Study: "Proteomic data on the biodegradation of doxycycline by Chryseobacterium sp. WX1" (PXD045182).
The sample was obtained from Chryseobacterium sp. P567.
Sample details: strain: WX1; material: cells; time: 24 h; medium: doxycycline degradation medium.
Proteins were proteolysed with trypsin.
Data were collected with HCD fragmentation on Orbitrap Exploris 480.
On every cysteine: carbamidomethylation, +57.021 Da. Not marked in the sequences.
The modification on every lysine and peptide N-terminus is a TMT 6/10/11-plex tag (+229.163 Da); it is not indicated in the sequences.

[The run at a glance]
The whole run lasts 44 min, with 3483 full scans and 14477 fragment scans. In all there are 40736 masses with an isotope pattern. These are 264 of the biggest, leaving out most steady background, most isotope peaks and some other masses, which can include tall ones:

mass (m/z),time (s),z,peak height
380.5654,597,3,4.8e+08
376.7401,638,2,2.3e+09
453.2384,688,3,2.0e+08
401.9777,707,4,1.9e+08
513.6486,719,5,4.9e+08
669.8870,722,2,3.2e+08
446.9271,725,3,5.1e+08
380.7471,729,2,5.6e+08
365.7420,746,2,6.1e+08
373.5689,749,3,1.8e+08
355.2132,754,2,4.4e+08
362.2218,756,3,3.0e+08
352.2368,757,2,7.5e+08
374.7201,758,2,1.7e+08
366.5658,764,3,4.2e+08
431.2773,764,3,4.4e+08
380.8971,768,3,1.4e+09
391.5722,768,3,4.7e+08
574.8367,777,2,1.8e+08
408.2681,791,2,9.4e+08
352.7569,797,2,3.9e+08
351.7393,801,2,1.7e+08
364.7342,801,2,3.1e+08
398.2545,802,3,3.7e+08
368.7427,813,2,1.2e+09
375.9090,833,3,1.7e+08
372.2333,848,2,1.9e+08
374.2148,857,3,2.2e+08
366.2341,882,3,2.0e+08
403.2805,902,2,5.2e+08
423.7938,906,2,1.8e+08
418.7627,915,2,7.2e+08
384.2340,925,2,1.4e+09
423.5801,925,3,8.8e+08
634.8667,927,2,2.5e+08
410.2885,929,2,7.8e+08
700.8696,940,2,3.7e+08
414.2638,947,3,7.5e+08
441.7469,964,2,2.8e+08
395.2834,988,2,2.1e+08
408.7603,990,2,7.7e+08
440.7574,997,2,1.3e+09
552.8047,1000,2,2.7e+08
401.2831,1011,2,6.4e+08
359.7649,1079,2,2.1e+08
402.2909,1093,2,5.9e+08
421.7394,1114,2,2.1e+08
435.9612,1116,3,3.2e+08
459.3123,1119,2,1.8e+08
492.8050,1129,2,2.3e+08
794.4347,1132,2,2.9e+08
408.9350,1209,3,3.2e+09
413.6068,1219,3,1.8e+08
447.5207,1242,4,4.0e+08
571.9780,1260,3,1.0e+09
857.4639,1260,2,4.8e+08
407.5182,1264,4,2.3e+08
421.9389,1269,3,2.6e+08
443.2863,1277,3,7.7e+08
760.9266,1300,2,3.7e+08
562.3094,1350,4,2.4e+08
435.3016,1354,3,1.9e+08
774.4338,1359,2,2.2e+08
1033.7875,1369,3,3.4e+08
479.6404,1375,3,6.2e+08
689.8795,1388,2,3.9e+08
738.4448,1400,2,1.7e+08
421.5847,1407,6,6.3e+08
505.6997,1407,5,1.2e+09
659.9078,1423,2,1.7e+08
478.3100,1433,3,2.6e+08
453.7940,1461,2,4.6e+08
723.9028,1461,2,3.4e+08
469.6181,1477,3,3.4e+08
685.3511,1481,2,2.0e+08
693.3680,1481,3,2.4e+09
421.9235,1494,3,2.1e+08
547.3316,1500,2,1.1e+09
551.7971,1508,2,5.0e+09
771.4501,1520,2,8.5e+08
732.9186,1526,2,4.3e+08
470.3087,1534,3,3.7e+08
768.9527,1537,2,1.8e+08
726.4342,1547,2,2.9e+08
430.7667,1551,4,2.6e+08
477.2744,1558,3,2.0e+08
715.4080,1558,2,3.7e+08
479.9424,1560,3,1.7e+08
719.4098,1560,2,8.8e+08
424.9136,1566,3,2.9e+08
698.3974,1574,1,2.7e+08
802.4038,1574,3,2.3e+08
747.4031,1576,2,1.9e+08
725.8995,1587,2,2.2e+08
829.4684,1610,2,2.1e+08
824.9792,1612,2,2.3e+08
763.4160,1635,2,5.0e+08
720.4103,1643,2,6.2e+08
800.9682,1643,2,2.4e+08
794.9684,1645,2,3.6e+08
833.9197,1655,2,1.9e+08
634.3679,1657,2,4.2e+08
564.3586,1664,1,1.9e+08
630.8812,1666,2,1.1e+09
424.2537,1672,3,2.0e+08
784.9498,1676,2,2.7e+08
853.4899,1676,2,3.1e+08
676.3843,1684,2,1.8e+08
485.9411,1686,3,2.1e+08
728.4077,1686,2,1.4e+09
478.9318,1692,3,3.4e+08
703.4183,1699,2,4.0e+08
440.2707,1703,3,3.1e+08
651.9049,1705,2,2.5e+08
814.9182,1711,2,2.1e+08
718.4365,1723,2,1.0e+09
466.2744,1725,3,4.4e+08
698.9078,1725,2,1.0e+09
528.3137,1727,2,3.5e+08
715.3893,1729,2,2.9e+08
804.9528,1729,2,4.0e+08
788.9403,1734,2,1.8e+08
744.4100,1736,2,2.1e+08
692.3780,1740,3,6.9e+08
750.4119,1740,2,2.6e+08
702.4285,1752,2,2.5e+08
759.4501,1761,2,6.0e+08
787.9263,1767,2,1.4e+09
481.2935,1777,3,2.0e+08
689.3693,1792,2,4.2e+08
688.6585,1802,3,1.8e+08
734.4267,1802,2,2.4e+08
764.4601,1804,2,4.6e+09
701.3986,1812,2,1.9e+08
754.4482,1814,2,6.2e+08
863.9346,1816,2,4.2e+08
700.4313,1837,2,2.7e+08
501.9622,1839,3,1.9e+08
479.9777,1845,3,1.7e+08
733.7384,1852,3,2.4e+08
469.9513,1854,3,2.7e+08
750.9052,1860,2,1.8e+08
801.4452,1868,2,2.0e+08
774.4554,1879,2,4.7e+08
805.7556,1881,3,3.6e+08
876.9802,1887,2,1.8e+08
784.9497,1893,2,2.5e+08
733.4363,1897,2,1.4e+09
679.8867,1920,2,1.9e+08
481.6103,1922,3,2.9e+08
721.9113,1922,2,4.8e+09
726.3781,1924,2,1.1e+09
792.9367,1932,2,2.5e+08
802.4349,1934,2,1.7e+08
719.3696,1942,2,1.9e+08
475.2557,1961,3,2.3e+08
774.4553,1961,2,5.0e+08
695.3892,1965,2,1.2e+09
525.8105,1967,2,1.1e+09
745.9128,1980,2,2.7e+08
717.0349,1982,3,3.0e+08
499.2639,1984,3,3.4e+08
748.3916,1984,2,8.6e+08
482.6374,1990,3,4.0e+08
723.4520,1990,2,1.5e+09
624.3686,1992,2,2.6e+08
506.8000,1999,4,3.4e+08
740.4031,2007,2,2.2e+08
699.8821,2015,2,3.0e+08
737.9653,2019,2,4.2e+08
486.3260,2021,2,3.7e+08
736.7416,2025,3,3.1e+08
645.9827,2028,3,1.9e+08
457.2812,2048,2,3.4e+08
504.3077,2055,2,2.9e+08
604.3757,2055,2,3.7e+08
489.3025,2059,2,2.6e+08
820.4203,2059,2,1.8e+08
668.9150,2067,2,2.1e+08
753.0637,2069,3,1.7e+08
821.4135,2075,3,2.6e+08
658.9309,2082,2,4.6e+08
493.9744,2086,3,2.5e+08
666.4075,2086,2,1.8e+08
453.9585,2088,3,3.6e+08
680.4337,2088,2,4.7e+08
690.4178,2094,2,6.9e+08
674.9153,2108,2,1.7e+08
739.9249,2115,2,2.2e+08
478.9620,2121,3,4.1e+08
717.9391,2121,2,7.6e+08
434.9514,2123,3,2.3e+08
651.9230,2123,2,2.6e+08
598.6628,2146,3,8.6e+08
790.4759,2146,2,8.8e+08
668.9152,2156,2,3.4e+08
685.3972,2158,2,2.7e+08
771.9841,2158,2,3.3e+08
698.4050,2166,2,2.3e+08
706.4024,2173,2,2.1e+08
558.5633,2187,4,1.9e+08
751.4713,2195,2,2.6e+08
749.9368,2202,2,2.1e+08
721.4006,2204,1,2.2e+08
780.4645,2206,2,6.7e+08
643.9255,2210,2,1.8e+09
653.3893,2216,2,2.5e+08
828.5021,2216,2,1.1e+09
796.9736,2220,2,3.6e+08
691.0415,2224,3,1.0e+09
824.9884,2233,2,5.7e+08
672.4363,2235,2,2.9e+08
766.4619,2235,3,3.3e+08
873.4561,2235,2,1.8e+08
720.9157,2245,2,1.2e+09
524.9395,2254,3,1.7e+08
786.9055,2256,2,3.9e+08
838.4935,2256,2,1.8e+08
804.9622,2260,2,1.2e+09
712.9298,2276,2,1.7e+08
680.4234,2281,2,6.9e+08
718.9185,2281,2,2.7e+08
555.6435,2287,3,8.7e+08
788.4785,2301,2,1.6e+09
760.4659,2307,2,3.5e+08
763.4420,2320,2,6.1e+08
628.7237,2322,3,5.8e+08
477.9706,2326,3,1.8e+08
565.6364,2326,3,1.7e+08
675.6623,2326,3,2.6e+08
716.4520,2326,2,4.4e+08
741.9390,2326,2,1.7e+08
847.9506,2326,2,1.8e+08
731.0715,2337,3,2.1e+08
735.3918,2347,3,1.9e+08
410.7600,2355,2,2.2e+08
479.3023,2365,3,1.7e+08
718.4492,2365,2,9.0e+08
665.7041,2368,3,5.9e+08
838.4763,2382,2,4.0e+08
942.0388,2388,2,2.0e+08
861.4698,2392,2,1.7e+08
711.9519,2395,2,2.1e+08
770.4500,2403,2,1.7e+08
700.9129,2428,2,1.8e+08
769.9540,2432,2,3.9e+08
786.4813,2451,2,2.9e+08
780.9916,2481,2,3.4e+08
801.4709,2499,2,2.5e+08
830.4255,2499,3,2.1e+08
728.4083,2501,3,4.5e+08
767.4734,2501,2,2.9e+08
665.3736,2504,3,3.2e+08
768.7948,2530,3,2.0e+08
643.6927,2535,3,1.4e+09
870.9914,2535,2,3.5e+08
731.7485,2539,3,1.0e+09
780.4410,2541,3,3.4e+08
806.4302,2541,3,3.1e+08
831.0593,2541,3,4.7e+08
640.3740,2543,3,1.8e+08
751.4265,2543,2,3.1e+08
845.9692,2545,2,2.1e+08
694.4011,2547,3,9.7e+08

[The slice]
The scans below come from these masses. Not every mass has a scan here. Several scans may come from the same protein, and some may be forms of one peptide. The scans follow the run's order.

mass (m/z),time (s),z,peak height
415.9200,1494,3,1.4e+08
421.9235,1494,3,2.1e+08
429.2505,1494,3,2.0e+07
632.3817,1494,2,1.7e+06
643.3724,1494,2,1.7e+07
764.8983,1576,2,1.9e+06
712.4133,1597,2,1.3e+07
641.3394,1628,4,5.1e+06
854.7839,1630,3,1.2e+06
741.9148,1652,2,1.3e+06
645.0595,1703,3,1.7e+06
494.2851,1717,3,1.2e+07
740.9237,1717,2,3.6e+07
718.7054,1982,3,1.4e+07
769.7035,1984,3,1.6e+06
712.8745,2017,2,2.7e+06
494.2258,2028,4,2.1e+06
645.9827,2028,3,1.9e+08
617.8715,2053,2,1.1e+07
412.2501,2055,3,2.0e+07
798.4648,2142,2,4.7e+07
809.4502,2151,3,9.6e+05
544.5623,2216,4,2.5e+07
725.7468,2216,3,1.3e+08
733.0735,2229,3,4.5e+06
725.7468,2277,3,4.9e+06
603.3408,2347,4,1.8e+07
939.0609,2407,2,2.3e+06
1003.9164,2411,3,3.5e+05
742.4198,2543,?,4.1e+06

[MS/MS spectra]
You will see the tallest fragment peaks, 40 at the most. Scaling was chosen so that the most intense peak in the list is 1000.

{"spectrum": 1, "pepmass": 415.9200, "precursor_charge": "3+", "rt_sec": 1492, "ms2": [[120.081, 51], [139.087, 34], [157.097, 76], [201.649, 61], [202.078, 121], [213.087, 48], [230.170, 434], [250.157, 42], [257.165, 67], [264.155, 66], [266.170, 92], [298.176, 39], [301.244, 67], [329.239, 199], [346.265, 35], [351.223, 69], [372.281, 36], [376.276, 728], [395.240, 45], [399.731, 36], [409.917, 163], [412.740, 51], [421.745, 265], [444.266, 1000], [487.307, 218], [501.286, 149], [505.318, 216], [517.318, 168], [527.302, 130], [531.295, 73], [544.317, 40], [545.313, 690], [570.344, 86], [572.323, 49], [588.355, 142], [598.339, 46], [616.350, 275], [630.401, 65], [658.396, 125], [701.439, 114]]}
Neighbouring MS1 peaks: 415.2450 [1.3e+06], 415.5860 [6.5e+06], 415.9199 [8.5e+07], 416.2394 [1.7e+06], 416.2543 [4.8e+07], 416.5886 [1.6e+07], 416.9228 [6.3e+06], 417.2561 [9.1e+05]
Matched peaks:
b2: 444.27
y1: 376.28
b3: 545.31
whole tag: 230.17
y2-18: 487.31
y2: 505.32
b1: 329.24
a3: 517.32
precursor-18^3: 409.92
y3: 588.36
b3-18: 527.30
b4: 658.40
y4: 701.44
y3-18: 570.34
y4^2: 351.22
a1: 301.24
a4: 630.40
int(T[Dehydrated]E): 213.09
int(TLT[Dehydrated]): 298.18
Candidate: VDTLT[Dehydrated]EK
Confidence in the match: highly likely

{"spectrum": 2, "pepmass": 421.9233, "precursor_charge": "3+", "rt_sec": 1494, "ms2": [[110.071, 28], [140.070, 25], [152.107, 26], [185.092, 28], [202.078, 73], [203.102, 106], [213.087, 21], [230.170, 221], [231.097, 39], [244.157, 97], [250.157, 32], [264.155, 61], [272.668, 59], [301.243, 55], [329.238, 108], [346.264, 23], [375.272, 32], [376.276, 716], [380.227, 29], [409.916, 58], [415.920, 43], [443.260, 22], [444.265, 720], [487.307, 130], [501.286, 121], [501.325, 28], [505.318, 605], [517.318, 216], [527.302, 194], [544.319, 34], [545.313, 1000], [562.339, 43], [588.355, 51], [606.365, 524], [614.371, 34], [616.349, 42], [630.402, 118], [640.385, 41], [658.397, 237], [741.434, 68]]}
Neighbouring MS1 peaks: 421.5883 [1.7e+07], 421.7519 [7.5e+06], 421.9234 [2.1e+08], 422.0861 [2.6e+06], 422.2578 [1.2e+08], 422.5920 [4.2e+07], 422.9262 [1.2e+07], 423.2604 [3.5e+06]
Relative to scan 1, the neutral mass is about 18.01 Da heavier. The peaks in common include scan 1's b1, b2, b3, b4, y1 and y2. Moved by the same mass: that scan's y3 to 606.37.
Matched peaks:
b3: 545.31
b2: 444.27
y1: 376.28
y2: 505.32
y3: 606.37
b4: 658.40
whole tag: 230.17
a3: 517.32
b3-18: 527.30
y2-18: 487.31
a4: 630.40
b1: 329.24
int(TE-28): 203.10
y2-18^2: 244.16
b5-18: 741.43
a1: 301.24
y3-18: 588.36
precursor-18^3: 415.92
b4-18: 640.39
int(TE): 231.10
int(TE-18): 213.09
Candidate: VDTLTEK
Confidence in the match: almost certain

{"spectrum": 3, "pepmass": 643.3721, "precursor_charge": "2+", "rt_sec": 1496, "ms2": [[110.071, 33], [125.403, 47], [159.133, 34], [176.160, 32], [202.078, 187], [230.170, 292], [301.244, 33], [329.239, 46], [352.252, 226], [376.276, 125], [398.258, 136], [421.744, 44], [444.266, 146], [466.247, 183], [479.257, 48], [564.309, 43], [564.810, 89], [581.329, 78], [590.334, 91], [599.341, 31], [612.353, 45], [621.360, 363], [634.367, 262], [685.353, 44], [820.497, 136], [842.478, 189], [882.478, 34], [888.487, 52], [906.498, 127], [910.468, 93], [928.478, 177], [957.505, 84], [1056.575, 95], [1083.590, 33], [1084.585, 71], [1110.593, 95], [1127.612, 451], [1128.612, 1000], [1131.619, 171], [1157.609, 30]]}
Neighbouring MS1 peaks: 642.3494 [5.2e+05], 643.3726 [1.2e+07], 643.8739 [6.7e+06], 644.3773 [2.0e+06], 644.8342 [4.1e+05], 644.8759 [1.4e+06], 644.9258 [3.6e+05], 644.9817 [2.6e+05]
Relative to scan 2, this peptide measures about 21.98 Da heavier. Shared peaks include scan 2's b1, b2 and y1.
Matched peaks:
whole tag: 230.17
precursor-18^2: 634.37
y5: 842.48
b2: 444.27
y1: 376.28
b6: 910.47
y6: 957.51
y6^2: 479.26
b1: 329.24
y5^2: 421.74
a6: 882.48
a1: 301.24
Candidate: VDTLTEK plus a sodium ion in place of a proton (+21.982 Da), site not determined
Confidence in the match: highly likely

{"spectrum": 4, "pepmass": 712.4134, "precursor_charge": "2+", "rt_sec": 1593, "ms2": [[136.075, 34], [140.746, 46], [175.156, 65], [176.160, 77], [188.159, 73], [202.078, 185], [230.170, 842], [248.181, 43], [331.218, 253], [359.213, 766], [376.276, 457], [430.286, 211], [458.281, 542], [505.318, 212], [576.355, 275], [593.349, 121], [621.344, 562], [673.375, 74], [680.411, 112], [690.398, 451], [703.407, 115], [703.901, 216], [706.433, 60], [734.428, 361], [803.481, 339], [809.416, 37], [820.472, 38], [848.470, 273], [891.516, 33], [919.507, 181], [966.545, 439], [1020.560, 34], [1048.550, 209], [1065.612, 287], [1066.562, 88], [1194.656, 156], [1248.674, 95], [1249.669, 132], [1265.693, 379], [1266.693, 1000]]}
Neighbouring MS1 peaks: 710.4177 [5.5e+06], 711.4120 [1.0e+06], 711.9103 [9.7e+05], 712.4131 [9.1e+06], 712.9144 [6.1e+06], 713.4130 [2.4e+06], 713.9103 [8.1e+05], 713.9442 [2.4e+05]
Matched peaks:
whole tag: 230.17
b1: 359.21
b3: 621.34
b2: 458.28
y1: 376.28
y4: 690.40
y6: 966.55
b4: 734.43
y5: 803.48
y7: 1065.61
y3: 576.36
b5: 848.47
a1: 331.22
precursor-17^2: 703.90
y2: 505.32
a2: 430.29
b7: 1048.55
b6: 919.51
a3: 593.35
precursor-18^2: 703.41
y4-17: 673.38
a4: 706.43
a5: 820.47
imm. Y: 136.08
a7: 1020.56
a6: 891.52
Candidate: EVYLNAEK
Confidence in the match: almost certain

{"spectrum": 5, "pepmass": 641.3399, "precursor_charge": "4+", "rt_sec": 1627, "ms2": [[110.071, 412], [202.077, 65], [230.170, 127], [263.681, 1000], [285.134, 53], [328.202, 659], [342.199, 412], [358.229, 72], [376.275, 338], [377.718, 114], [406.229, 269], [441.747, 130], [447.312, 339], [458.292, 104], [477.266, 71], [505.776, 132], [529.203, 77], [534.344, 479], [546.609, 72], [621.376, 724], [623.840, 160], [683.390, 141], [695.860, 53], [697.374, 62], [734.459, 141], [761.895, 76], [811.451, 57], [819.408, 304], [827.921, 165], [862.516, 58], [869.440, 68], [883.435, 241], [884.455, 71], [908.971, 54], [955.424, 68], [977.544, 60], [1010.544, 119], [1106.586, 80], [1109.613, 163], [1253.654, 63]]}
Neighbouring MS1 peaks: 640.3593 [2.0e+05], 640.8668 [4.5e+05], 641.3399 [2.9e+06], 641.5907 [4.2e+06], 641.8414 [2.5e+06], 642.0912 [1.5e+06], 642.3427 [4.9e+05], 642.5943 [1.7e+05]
Matched peaks:
y4: 621.38
y3: 534.34
imm. H: 110.07
y2: 447.31
y1: 376.28
y5: 734.46
whole tag: 230.17
y8: 1106.59
int(HFED): 529.20
b1: 358.23
y9: 1253.65
y7: 977.54
y6: 862.52
y10^2: 695.86
Candidate: QMIEAGAAAVHFEDQLSSAK as its M+1 isotope
Confidence in the match: almost certain

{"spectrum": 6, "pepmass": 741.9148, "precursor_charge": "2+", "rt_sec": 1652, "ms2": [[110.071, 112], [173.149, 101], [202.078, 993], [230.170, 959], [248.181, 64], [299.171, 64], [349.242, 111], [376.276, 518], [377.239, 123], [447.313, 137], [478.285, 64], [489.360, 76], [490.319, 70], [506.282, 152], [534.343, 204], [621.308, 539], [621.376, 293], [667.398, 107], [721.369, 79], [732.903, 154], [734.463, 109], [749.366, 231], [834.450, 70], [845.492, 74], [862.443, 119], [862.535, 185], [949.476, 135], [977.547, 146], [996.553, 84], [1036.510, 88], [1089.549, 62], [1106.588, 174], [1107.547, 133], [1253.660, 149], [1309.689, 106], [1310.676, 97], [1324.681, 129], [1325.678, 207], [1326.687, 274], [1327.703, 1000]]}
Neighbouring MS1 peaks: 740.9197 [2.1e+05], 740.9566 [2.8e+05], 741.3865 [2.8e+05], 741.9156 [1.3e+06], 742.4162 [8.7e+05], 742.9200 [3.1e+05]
Matched peaks:
whole tag: 230.17
b3: 621.31
y1: 376.28
y4: 621.38
b4: 749.37
y3: 534.34
y8: 1106.59
precursor-18^2: 732.90
b2: 506.28
y7: 977.55
y2: 447.31
b6: 949.48
b8: 1107.55
b1: 377.24
b5: 862.44
a1: 349.24
y5: 734.46
b7: 1036.51
a4: 721.37
y6-17: 845.49
a5: 834.45
a2: 478.29
b8-18: 1089.55
Candidate: FEDQLSSAK
Confidence in the match: almost certain

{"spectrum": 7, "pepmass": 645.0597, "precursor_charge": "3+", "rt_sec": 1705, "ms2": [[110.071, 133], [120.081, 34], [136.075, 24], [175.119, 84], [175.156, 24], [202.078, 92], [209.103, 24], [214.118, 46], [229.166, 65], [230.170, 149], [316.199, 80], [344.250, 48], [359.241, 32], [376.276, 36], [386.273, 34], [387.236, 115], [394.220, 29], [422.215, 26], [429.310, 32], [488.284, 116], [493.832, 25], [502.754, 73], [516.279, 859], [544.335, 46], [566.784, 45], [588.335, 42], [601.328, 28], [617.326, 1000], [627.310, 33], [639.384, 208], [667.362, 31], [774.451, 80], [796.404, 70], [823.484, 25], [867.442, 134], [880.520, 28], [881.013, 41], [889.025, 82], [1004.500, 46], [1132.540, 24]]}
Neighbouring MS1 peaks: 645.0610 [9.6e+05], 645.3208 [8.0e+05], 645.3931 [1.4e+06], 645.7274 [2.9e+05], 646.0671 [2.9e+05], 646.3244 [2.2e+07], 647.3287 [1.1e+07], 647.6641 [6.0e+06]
Matched peaks:
precursor-17^3: 639.38
whole tag: 230.17
y1: 175.12
y11^2: 774.45
b1: 386.27
y5^2: 429.31
b10^2: 823.48
y6^2: 493.83
imm. Y: 136.08
Candidate: RPYTAEEVLKLR
Confidence in the match: more likely than not

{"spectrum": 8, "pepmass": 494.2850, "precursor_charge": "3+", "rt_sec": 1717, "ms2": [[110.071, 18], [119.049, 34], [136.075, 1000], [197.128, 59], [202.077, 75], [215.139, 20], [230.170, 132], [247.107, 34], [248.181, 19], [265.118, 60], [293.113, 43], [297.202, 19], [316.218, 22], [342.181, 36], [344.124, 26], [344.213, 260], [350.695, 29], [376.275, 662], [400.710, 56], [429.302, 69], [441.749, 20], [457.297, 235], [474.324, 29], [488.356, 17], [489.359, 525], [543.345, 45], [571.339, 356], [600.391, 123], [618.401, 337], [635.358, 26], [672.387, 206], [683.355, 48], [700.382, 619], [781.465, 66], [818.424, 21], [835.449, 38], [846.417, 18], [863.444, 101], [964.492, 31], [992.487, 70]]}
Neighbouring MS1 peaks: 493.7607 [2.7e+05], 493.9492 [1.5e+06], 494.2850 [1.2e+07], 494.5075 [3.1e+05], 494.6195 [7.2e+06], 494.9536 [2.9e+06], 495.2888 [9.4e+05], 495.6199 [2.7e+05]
Matched peaks:
imm. Y: 136.08
y1: 376.28
b4: 700.38
y2: 489.36
b3: 571.34
y3: 618.40
b1: 344.21
b2: 457.30
a4: 672.39
whole tag: 230.17
y3-18: 600.39
b5: 863.44
b6: 992.49
a2: 429.30
y4: 781.47
int(EY-28): 265.12
b4-17: 683.36
a3: 543.35
int(EY): 293.11
a5: 835.45
a6: 964.49
a1: 316.22
b5-17: 846.42
Candidate: NLNEYEIK
Confidence in the match: almost certain

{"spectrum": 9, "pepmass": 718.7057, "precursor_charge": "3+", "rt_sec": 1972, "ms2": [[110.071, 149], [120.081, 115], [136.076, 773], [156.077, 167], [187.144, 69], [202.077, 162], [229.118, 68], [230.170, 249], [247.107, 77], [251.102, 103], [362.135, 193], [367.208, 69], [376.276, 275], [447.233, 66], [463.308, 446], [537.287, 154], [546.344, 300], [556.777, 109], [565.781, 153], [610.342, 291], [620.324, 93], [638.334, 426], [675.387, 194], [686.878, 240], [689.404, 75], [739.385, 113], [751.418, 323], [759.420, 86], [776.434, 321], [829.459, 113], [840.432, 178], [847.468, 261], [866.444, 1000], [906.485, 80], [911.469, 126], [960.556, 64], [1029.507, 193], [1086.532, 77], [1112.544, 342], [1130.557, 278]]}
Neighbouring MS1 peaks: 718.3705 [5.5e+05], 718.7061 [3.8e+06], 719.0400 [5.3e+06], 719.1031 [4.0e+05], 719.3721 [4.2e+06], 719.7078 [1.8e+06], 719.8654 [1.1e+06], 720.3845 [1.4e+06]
Matched peaks:
b6: 866.44
imm. Y: 136.08
y2: 463.31
b4: 638.33
b8-18: 1112.54
b5: 751.42
y5-64: 776.43
y3-64: 546.34
y3: 610.34
b8: 1130.56
y1: 376.28
y6-64: 847.47
whole tag: 230.17
y4-64: 675.39
b7: 1029.51
y5: 840.43
b3: 537.29
y6: 911.47
y4: 739.39
int(SY): 251.10
b4-18: 620.32
int(ID): 229.12
y6-18^2: 447.23
y7-64: 960.56
Candidate: GSYTIDYTIATEM[Oxidation]SK
Confidence in the match: almost certain

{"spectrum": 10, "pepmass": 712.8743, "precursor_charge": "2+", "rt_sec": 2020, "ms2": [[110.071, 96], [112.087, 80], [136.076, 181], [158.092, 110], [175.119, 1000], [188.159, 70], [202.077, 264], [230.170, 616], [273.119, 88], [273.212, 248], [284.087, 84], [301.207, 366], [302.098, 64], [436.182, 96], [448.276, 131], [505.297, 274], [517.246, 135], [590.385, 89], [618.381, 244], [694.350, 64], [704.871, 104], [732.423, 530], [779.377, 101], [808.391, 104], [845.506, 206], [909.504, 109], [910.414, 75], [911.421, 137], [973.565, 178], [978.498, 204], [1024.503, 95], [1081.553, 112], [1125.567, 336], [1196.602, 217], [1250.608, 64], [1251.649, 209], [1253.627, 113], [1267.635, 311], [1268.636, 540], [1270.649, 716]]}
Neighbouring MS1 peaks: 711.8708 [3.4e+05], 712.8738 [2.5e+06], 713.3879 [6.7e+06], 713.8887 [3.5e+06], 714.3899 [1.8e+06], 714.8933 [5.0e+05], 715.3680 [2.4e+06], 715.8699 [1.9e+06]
Matched peaks:
y1: 175.12
whole tag: 230.17
imm. Y: 136.08
b3: 517.25
y1-17: 158.09
b5: 779.38
imm. R-17: 112.09
b6: 910.41
Candidate: DGDYVMLLNR
Confidence in the match: about even
Lower-ranked matches: DGDYVMLINR, less likely
I/L variants: identical fragment masses.

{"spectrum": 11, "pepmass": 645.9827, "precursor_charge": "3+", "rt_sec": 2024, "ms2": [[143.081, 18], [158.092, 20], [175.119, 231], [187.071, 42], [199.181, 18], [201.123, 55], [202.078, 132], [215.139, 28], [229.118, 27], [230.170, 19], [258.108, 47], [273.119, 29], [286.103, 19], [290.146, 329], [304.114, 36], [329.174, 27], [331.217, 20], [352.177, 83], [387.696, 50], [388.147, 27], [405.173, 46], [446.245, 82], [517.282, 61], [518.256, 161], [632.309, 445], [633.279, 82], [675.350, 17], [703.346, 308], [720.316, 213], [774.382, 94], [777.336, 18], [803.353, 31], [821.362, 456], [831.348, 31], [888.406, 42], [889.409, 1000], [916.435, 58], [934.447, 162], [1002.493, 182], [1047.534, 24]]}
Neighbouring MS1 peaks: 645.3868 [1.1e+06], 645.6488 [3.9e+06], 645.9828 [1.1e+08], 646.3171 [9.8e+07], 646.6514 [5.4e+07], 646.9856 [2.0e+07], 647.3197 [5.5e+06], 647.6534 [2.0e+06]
Matched peaks:
b7: 889.41
y7: 821.36
b4: 632.31
y2: 290.15
b5: 703.35
y1: 175.12
y6: 720.32
b8: 1002.49
y8: 934.45
y4: 518.26
b6: 774.38
b2: 446.25
y5: 633.28
b3: 517.28
y8-18: 916.44
int(DL-28): 201.12
int(ADA): 258.11
y3: 405.17
int(DA): 187.07
int(TSD): 304.11
y2-17: 273.12
int(LT): 215.14
int(DL): 229.12
y3-17: 388.15
y9: 1047.53
b1: 331.22
y1-17: 158.09
int(TSD-18): 286.10
whole tag: 230.17
int(AA): 143.08
a5: 675.35
Candidate: TDADAADLLTSDIDDR
Confidence in the match: almost certain

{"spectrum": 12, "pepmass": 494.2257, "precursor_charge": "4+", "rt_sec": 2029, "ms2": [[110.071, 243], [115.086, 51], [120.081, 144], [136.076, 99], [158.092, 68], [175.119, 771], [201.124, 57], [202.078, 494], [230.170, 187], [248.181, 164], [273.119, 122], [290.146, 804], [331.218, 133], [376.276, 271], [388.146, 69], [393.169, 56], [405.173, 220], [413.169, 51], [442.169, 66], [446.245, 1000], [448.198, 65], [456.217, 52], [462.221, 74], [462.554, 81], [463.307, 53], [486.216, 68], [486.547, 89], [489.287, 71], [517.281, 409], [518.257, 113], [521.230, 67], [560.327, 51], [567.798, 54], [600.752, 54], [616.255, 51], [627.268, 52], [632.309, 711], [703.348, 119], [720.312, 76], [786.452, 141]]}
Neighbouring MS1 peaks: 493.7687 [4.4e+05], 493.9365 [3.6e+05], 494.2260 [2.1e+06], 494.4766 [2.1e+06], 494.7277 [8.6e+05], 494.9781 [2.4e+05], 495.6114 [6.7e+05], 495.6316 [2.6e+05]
Compared with scan 11, the neutral mass is about 37.95 Da heavier. Shared peaks include scan 11's b3, b4, b5, y1, y2, y3, y4 and y6.
Matched peaks:
b2: 446.25
y2: 290.15
y1: 175.12
b4: 632.31
b3: 517.28
y3: 405.17
whole tag: 230.17
b1: 331.22
y2-17: 273.12
b5: 703.35
y4: 518.26
y6: 720.31
a3: 489.29
y3-17: 388.15
y1-17: 158.09
y10^2: 600.75
y11-18^2: 627.27
y5-17: 616.26
Candidate: TDADAADLLTSDIDDR with a calcium ion in place of two protons (+37.947 Da) (unlocalised)
Confidence in the match: highly likely

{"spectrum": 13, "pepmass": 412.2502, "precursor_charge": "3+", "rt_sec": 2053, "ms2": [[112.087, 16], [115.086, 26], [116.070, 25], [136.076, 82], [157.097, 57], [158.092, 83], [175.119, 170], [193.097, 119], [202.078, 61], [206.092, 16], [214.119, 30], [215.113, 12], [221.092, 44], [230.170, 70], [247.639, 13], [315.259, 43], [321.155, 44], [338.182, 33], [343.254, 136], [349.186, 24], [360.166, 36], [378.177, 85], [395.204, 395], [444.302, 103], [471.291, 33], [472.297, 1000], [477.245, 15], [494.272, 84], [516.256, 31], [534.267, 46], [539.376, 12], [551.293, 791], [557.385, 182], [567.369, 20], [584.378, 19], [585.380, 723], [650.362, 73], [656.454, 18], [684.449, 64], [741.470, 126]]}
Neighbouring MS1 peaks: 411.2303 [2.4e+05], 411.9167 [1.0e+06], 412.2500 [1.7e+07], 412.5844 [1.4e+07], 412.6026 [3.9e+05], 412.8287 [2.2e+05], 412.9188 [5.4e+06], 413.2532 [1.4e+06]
Matched peaks:
b2: 472.30
y5: 551.29
b3: 585.38
y3: 395.20
a3: 557.39
y1: 175.12
b1: 343.25
b5: 741.47
int(GY-28): 193.10
a2: 444.30
y3-17: 378.18
y4: 494.27
y1-17: 158.09
imm. Y: 136.08
y6: 650.36
whole tag: 230.17
b4: 684.45
int(VG): 157.10
y5-17: 534.27
int(GY): 221.09
y2-17: 321.16
a1: 315.26
y2: 338.18
int(GVG): 214.12
b3-18: 567.37
a4: 656.45
imm. R-17: 112.09
y4-17: 477.25
y4^2: 247.64
Candidate: LELVGVGYR
Confidence in the match: almost certain

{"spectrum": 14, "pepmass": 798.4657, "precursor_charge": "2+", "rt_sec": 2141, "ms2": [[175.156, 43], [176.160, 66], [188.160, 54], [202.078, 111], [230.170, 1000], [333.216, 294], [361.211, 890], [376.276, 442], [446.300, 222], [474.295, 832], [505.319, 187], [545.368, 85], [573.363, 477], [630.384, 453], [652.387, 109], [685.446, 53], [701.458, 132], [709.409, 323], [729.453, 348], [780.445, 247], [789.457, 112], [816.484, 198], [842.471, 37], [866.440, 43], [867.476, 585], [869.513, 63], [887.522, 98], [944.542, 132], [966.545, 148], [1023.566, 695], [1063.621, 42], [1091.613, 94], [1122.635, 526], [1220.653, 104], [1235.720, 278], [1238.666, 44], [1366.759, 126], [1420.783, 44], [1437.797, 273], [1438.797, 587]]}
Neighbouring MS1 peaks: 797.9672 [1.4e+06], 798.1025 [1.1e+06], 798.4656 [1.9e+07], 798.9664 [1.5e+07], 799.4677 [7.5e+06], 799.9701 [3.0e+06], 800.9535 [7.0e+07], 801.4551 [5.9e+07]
Matched peaks:
whole tag: 230.17
b1: 361.21
b2: 474.30
y8: 1023.57
y6: 867.48
y9: 1122.64
b3: 573.36
b4: 630.38
y1: 376.28
b5: 729.45
y4: 709.41
a1: 333.22
y10: 1235.72
y5: 780.45
a2: 446.30
b6: 816.48
y2: 505.32
y7: 966.55
a5: 701.46
b8: 944.54
precursor-18^2: 789.46
y3: 652.39
b10: 1220.65
b7: 887.52
b9: 1091.61
a3: 545.37
b7-18: 869.51
a9: 1063.62
Candidate: MIVGVSAGFEK
Confidence in the match: almost certain

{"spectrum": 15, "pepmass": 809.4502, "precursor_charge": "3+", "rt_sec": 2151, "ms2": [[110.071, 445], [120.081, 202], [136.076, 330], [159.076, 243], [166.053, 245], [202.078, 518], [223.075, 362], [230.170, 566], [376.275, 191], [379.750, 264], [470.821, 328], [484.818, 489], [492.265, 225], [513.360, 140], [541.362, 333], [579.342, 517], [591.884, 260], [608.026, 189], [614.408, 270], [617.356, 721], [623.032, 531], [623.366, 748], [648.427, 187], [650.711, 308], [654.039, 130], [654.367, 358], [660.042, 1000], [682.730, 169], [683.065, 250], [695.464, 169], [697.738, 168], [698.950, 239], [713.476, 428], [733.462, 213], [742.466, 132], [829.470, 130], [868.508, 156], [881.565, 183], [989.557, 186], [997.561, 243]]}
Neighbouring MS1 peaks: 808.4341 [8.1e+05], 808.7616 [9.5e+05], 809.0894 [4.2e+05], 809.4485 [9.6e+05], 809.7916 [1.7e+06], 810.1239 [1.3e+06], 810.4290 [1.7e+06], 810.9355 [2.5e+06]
Matched peaks:
whole tag: 230.17
b5^2: 484.82
imm. H: 110.07
y2: 223.08
b6^2: 541.36
b3^2: 379.75
b7^2: 591.88
y1: 166.05
y2-64: 159.08
b9^2: 698.95
b10-18^2: 733.46
b8^2: 648.43
b14^2: 989.56
b12^2: 868.51
b10^2: 742.47
Candidate: GKNPIITLTSHDNQLLGM[Oxidation]
Confidence in the match: almost certain

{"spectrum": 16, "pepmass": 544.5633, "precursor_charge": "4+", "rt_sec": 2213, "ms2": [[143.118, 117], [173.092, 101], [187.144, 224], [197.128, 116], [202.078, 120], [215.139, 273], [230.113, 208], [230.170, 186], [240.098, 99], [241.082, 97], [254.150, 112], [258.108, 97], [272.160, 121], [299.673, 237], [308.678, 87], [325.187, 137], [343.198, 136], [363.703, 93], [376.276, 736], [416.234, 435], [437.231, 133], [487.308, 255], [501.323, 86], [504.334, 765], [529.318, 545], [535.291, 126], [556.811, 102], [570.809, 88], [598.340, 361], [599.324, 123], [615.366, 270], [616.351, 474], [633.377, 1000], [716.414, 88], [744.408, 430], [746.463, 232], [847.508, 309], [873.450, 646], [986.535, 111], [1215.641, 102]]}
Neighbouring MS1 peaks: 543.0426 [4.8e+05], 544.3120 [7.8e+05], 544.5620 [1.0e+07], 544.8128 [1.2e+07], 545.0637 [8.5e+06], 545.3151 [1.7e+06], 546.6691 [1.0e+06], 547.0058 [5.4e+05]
Matched peaks:
y3: 633.38
y2: 504.33
y1: 376.28
b6: 873.45
b3: 529.32
b4: 616.35
b2: 416.23
b5: 744.41
b4-18: 598.34
y5: 847.51
int(LT): 215.14
y3-18: 615.37
y2-17: 487.31
y4: 746.46
int(LT-28): 187.14
int(TAG): 230.11
whole tag: 230.17
int(LTAG): 343.20
int(GIT): 272.16
int(LT-18): 197.13
int(GIT-18): 254.15
b7: 986.54
b10: 1215.64
int(TA): 173.09
int(QE-18): 240.10
int(QE): 258.11
y11^2: 716.41
y3-17^2: 308.68
a3: 501.32
Candidate: GELSQELTAGITIEQK
Confidence in the match: almost certain

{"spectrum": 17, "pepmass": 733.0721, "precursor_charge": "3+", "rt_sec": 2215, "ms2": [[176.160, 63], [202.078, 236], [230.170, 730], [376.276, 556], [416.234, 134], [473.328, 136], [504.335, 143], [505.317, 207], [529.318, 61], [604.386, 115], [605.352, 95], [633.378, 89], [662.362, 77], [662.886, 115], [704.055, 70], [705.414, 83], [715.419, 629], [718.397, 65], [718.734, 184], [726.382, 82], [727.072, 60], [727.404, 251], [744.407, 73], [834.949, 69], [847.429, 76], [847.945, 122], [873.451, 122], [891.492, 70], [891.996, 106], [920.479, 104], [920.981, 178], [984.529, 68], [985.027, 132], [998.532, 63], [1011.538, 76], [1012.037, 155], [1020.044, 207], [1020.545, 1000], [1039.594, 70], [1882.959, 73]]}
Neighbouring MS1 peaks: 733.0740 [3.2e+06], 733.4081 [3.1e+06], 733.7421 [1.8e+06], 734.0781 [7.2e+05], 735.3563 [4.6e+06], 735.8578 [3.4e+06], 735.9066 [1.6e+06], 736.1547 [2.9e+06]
Matched peaks:
whole tag: 230.17
y1: 376.28
y11^2: 727.40
y2: 504.34
b2: 416.23
b6: 873.45
y10^2: 662.89
y14^2 13C: 892.00
b5: 744.41
y14^2: 891.49
y7: 1039.59
y13^2: 834.95
y11-18^2: 718.40
b3: 529.32
precursor-18^3: 727.07
Candidate: GELSQELTAGITIEQK with a sodium ion in place of a proton (+21.982 Da); the site is not settled
Confidence in the match: about even

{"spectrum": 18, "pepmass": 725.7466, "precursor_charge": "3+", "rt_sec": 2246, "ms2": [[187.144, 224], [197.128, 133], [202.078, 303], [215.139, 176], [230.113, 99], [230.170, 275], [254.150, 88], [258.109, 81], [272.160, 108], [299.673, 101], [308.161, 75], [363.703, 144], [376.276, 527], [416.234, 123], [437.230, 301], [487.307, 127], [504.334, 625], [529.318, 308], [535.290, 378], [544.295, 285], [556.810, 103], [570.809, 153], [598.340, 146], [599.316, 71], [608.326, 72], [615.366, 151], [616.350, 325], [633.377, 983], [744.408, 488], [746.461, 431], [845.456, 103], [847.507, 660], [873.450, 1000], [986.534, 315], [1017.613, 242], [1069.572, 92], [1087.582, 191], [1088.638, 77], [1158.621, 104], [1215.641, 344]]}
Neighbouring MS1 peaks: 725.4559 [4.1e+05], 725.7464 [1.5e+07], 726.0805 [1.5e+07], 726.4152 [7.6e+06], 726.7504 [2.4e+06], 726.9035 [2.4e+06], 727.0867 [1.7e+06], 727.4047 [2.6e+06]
Same neutral mass as scan 16, in a different charge state. The peaks in common include scan 16's b6, b7, b10, y1, y2, y3, y4 and y5.
Matched peaks:
b6: 873.45
y3: 633.38
y5: 847.51
y2: 504.33
y1: 376.28
b5: 744.41
y4: 746.46
b10: 1215.64
b4: 616.35
b7: 986.53
b3: 529.32
whole tag: 230.17
y7: 1017.61
int(LT-28): 187.14
b8: 1087.58
int(LT): 215.14
y3-18: 615.37
b4-18: 598.34
int(LT-18): 197.13
y2-17: 487.31
b2: 416.23
int(GIT): 272.16
b9: 1158.62
a6: 845.46
int(TAG): 230.11
b8-18: 1069.57
int(GIT-18): 254.15
int(QE): 258.11
Candidate: GELSQELTAGITIEQK
Confidence in the match: almost certain

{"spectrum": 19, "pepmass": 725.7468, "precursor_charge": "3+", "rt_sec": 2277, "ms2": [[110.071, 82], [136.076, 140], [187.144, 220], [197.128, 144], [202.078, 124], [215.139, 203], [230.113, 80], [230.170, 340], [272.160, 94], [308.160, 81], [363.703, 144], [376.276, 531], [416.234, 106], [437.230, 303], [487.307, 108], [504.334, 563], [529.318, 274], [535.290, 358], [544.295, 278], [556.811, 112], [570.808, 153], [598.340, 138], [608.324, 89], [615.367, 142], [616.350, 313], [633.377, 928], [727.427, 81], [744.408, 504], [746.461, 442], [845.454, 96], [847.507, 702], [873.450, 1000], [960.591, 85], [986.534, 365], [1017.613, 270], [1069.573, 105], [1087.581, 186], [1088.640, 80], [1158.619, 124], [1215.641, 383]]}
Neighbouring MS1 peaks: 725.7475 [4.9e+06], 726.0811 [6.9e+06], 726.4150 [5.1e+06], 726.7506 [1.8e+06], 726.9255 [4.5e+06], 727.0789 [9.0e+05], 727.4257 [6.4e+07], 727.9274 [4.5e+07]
Same precursor as scan 18. The peaks in common include that scan's b9, b10, y1, y2, y3, y4, y5 and y7.
Matched peaks:
b6: 873.45
y3: 633.38
y5: 847.51
y2: 504.33
y1: 376.28
b5: 744.41
y4: 746.46
b10: 1215.64
b7: 986.53
whole tag: 230.17
b4: 616.35
b3: 529.32
y7: 1017.61
int(LT-28): 187.14
int(LT): 215.14
b8: 1087.58
int(LT-18): 197.13
y3-18: 615.37
b4-18: 598.34
b9: 1158.62
y2-17: 487.31
b2: 416.23
b8-18: 1069.57
a6: 845.45
int(GIT): 272.16
y6: 960.59
int(TAG): 230.11
Candidate: GELSQELTAGITIEQK
Confidence in the match: almost certain

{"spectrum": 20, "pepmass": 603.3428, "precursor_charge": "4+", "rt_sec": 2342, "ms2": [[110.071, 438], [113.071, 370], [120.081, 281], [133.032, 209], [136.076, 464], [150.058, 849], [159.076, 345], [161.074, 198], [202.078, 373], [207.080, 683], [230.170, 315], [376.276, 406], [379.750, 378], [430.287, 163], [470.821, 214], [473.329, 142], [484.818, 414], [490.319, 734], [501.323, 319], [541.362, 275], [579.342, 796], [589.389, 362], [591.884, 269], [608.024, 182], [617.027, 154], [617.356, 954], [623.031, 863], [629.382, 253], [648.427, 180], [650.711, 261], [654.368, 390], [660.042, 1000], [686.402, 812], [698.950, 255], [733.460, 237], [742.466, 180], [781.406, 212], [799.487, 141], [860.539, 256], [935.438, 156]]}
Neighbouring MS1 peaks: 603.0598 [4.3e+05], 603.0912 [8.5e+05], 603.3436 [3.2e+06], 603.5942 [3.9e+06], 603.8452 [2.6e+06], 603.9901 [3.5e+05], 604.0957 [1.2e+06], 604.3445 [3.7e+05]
Compared with scan 15, the neutral mass is about 15.99 Da lighter. Recurring here: that scan's b3^2, b5^2, b6^2, b7^2, b8^2, b9^2 and b10^2.
Matched peaks:
b14^3: 660.04
b13^3: 617.36
y1: 150.06
b12^3: 579.34
y2: 207.08
imm. H: 110.07
b5^2: 484.82
b3^2: 379.75
whole tag: 230.17
b6^2: 541.36
b7^2: 591.88
b9^2: 698.95
b10-18^2: 733.46
b10^2: 742.47
b8^2: 648.43
Candidate: GKNPIITLTSHDNQLLGM
Confidence in the match: almost certain

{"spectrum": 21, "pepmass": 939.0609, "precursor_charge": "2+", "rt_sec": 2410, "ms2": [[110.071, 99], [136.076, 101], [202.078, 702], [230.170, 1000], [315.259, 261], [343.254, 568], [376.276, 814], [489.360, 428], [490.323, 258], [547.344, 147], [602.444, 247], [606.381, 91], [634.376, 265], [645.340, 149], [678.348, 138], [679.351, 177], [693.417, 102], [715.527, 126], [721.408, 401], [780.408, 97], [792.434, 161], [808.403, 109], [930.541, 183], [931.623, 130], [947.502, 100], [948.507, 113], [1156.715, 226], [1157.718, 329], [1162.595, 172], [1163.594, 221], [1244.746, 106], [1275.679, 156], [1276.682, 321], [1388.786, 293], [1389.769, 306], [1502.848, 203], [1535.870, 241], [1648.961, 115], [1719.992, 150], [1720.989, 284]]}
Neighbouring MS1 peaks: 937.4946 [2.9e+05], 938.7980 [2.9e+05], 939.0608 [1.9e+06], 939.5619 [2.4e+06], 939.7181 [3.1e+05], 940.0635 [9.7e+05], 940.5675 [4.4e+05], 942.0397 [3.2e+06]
Matched peaks:
whole tag: 230.17
y1: 376.28
b1: 343.25
y2: 489.36
b5: 721.41
b4: 634.38
a1: 315.26
b2: 490.32
y3: 602.44
y8: 1156.72
b9 13C: 1163.59
precursor-17^2: 930.54
b9: 1162.60
b10: 1275.68
b3: 547.34
y4: 715.53
b7 13C: 948.51
a5: 693.42
b7: 947.50
a4: 606.38
Candidate: LFGSSPESQLIIK
Confidence in the match: almost certain

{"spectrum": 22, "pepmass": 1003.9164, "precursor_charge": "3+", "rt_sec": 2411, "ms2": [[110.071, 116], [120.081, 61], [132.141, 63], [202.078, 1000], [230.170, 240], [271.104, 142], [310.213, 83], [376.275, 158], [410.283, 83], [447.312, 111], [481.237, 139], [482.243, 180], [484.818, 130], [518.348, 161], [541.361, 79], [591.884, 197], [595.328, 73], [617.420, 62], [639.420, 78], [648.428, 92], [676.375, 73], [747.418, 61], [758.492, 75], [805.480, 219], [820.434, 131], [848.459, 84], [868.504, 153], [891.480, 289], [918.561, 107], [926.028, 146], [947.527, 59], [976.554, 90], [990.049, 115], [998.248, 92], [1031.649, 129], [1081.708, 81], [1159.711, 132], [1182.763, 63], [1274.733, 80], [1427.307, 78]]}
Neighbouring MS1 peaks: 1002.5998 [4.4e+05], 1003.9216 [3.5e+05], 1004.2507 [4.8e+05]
Compared with scan 20, this peptide measures about 599.39 Da heavier. Shared peaks include that scan's b5^2, b6^2, b7^2 and b8^2.
Matched peaks:
whole tag: 230.17
y6: 805.48
b7^2: 591.88
y3: 518.35
y1: 376.28
b12^2: 868.50
b13^2: 926.03
y9: 1159.71
b5^2: 484.82
y8: 1031.65
imm. H: 110.07
b14^2: 990.05
y2: 447.31
y7: 918.56
b8^2: 648.43
precursor-17^3: 998.25
b6: 1081.71
y10: 1274.73
b6^2: 541.36
b8-18^2: 639.42
b3: 758.49
b7: 1182.76
y4: 617.42
Candidate: GKNPIITLTSHDN[Deamidated]QLLGMVAAK
Confidence in the match: highly likely

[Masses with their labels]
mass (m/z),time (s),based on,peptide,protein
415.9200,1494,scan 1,VDTLT[Dehydrated]EK,rplF
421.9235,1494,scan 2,VDTLTEK,rplF
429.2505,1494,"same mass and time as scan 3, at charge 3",VDTLTEK with a sodium ion in place of a proton (+21.982 Da) (unlocalised),rplF
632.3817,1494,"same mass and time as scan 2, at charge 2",VDTLTEK,rplF
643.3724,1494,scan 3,VDTLTEK + a sodium ion in place of a proton (+21.982 Da) (site open),rplF
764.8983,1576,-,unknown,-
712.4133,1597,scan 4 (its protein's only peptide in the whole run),EVYLNAEK,Anti-sigma factor (A0A411DL88) (rests on one peptide)
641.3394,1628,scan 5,QMIEAGAAAVHFEDQLSSAK as its M+1 isotope,aceA
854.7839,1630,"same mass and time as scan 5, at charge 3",QMIEAGAAAVHFEDQLSSAK as its M+1 isotope,aceA
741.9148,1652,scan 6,FEDQLSSAK,aceA
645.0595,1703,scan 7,RPYTAEEVLKLR (uncertain),"aceA, if the peptide is right"
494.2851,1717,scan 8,NLNEYEIK,Anthranilate synthase component 1 (A0A411DLS6)
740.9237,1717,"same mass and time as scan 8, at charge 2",NLNEYEIK,Anthranilate synthase component 1 (A0A411DLS6)
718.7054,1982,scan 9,GSYTIDYTIATEM[Oxidation]SK,aceA
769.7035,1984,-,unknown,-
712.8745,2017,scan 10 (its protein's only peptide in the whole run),DGDYVMLLNR (only a guess),"Histidine kinase (A0A411DMZ9), if the peptide is right (rests on one peptide)"
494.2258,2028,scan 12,"TDADAADLLTSDIDDR plus a calcium ion in place of two protons (+37.947 Da), site not determined",aceA
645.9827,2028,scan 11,TDADAADLLTSDIDDR,aceA
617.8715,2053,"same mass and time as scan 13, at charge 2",LELVGVGYR,rplF
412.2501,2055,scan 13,LELVGVGYR,rplF
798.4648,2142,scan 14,MIVGVSAGFEK,rplF
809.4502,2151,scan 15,GKNPIITLTSHDNQLLGM[Oxidation],rplF
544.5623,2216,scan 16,GELSQELTAGITIEQK,rplF
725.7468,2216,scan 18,GELSQELTAGITIEQK,rplF
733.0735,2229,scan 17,GELSQELTAGITIEQK with a sodium ion in place of a proton (+21.982 Da) (unlocalised) (only a guess),"rplF, if the peptide is right"
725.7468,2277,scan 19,GELSQELTAGITIEQK,rplF
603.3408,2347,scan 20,GKNPIITLTSHDNQLLGM,rplF
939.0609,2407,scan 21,LFGSSPESQLIIK,Anthranilate synthase component 1 (A0A411DLS6)
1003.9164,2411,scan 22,GKNPIITLTSHDN[Deamidated]QLLGMVAAK,rplF
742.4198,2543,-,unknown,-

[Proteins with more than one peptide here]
- Scans 1, 2, 3, 13, 14, 15, 16, 18, 19, 20 and 22: 6 peptides of Large ribosomal subunit protein uL6 (rplF, A0A1Z3W7M0, Chryseobacterium indologenes). These scans cover residues 31-46, 75-85, 87-95 and 123-151 of its 181 residues. Scan 17 may belong here too.
- Scans 5, 6, 9, 11 and 12: 4 peptides of Isocitrate lyase (aceA, A0A411DK10, Chryseobacterium indologenes). These scans cover residues 38-52, 167-186 and 226-241 of its 426 residues. Scan 7 may belong here too.
- Scans 8 and 21: 2 peptides of Anthranilate synthase component 1 (EU348_09005, A0A411DLS6, Chryseobacterium indologenes). These scans cover residues 66-73 and 268-280 of its 474 residues.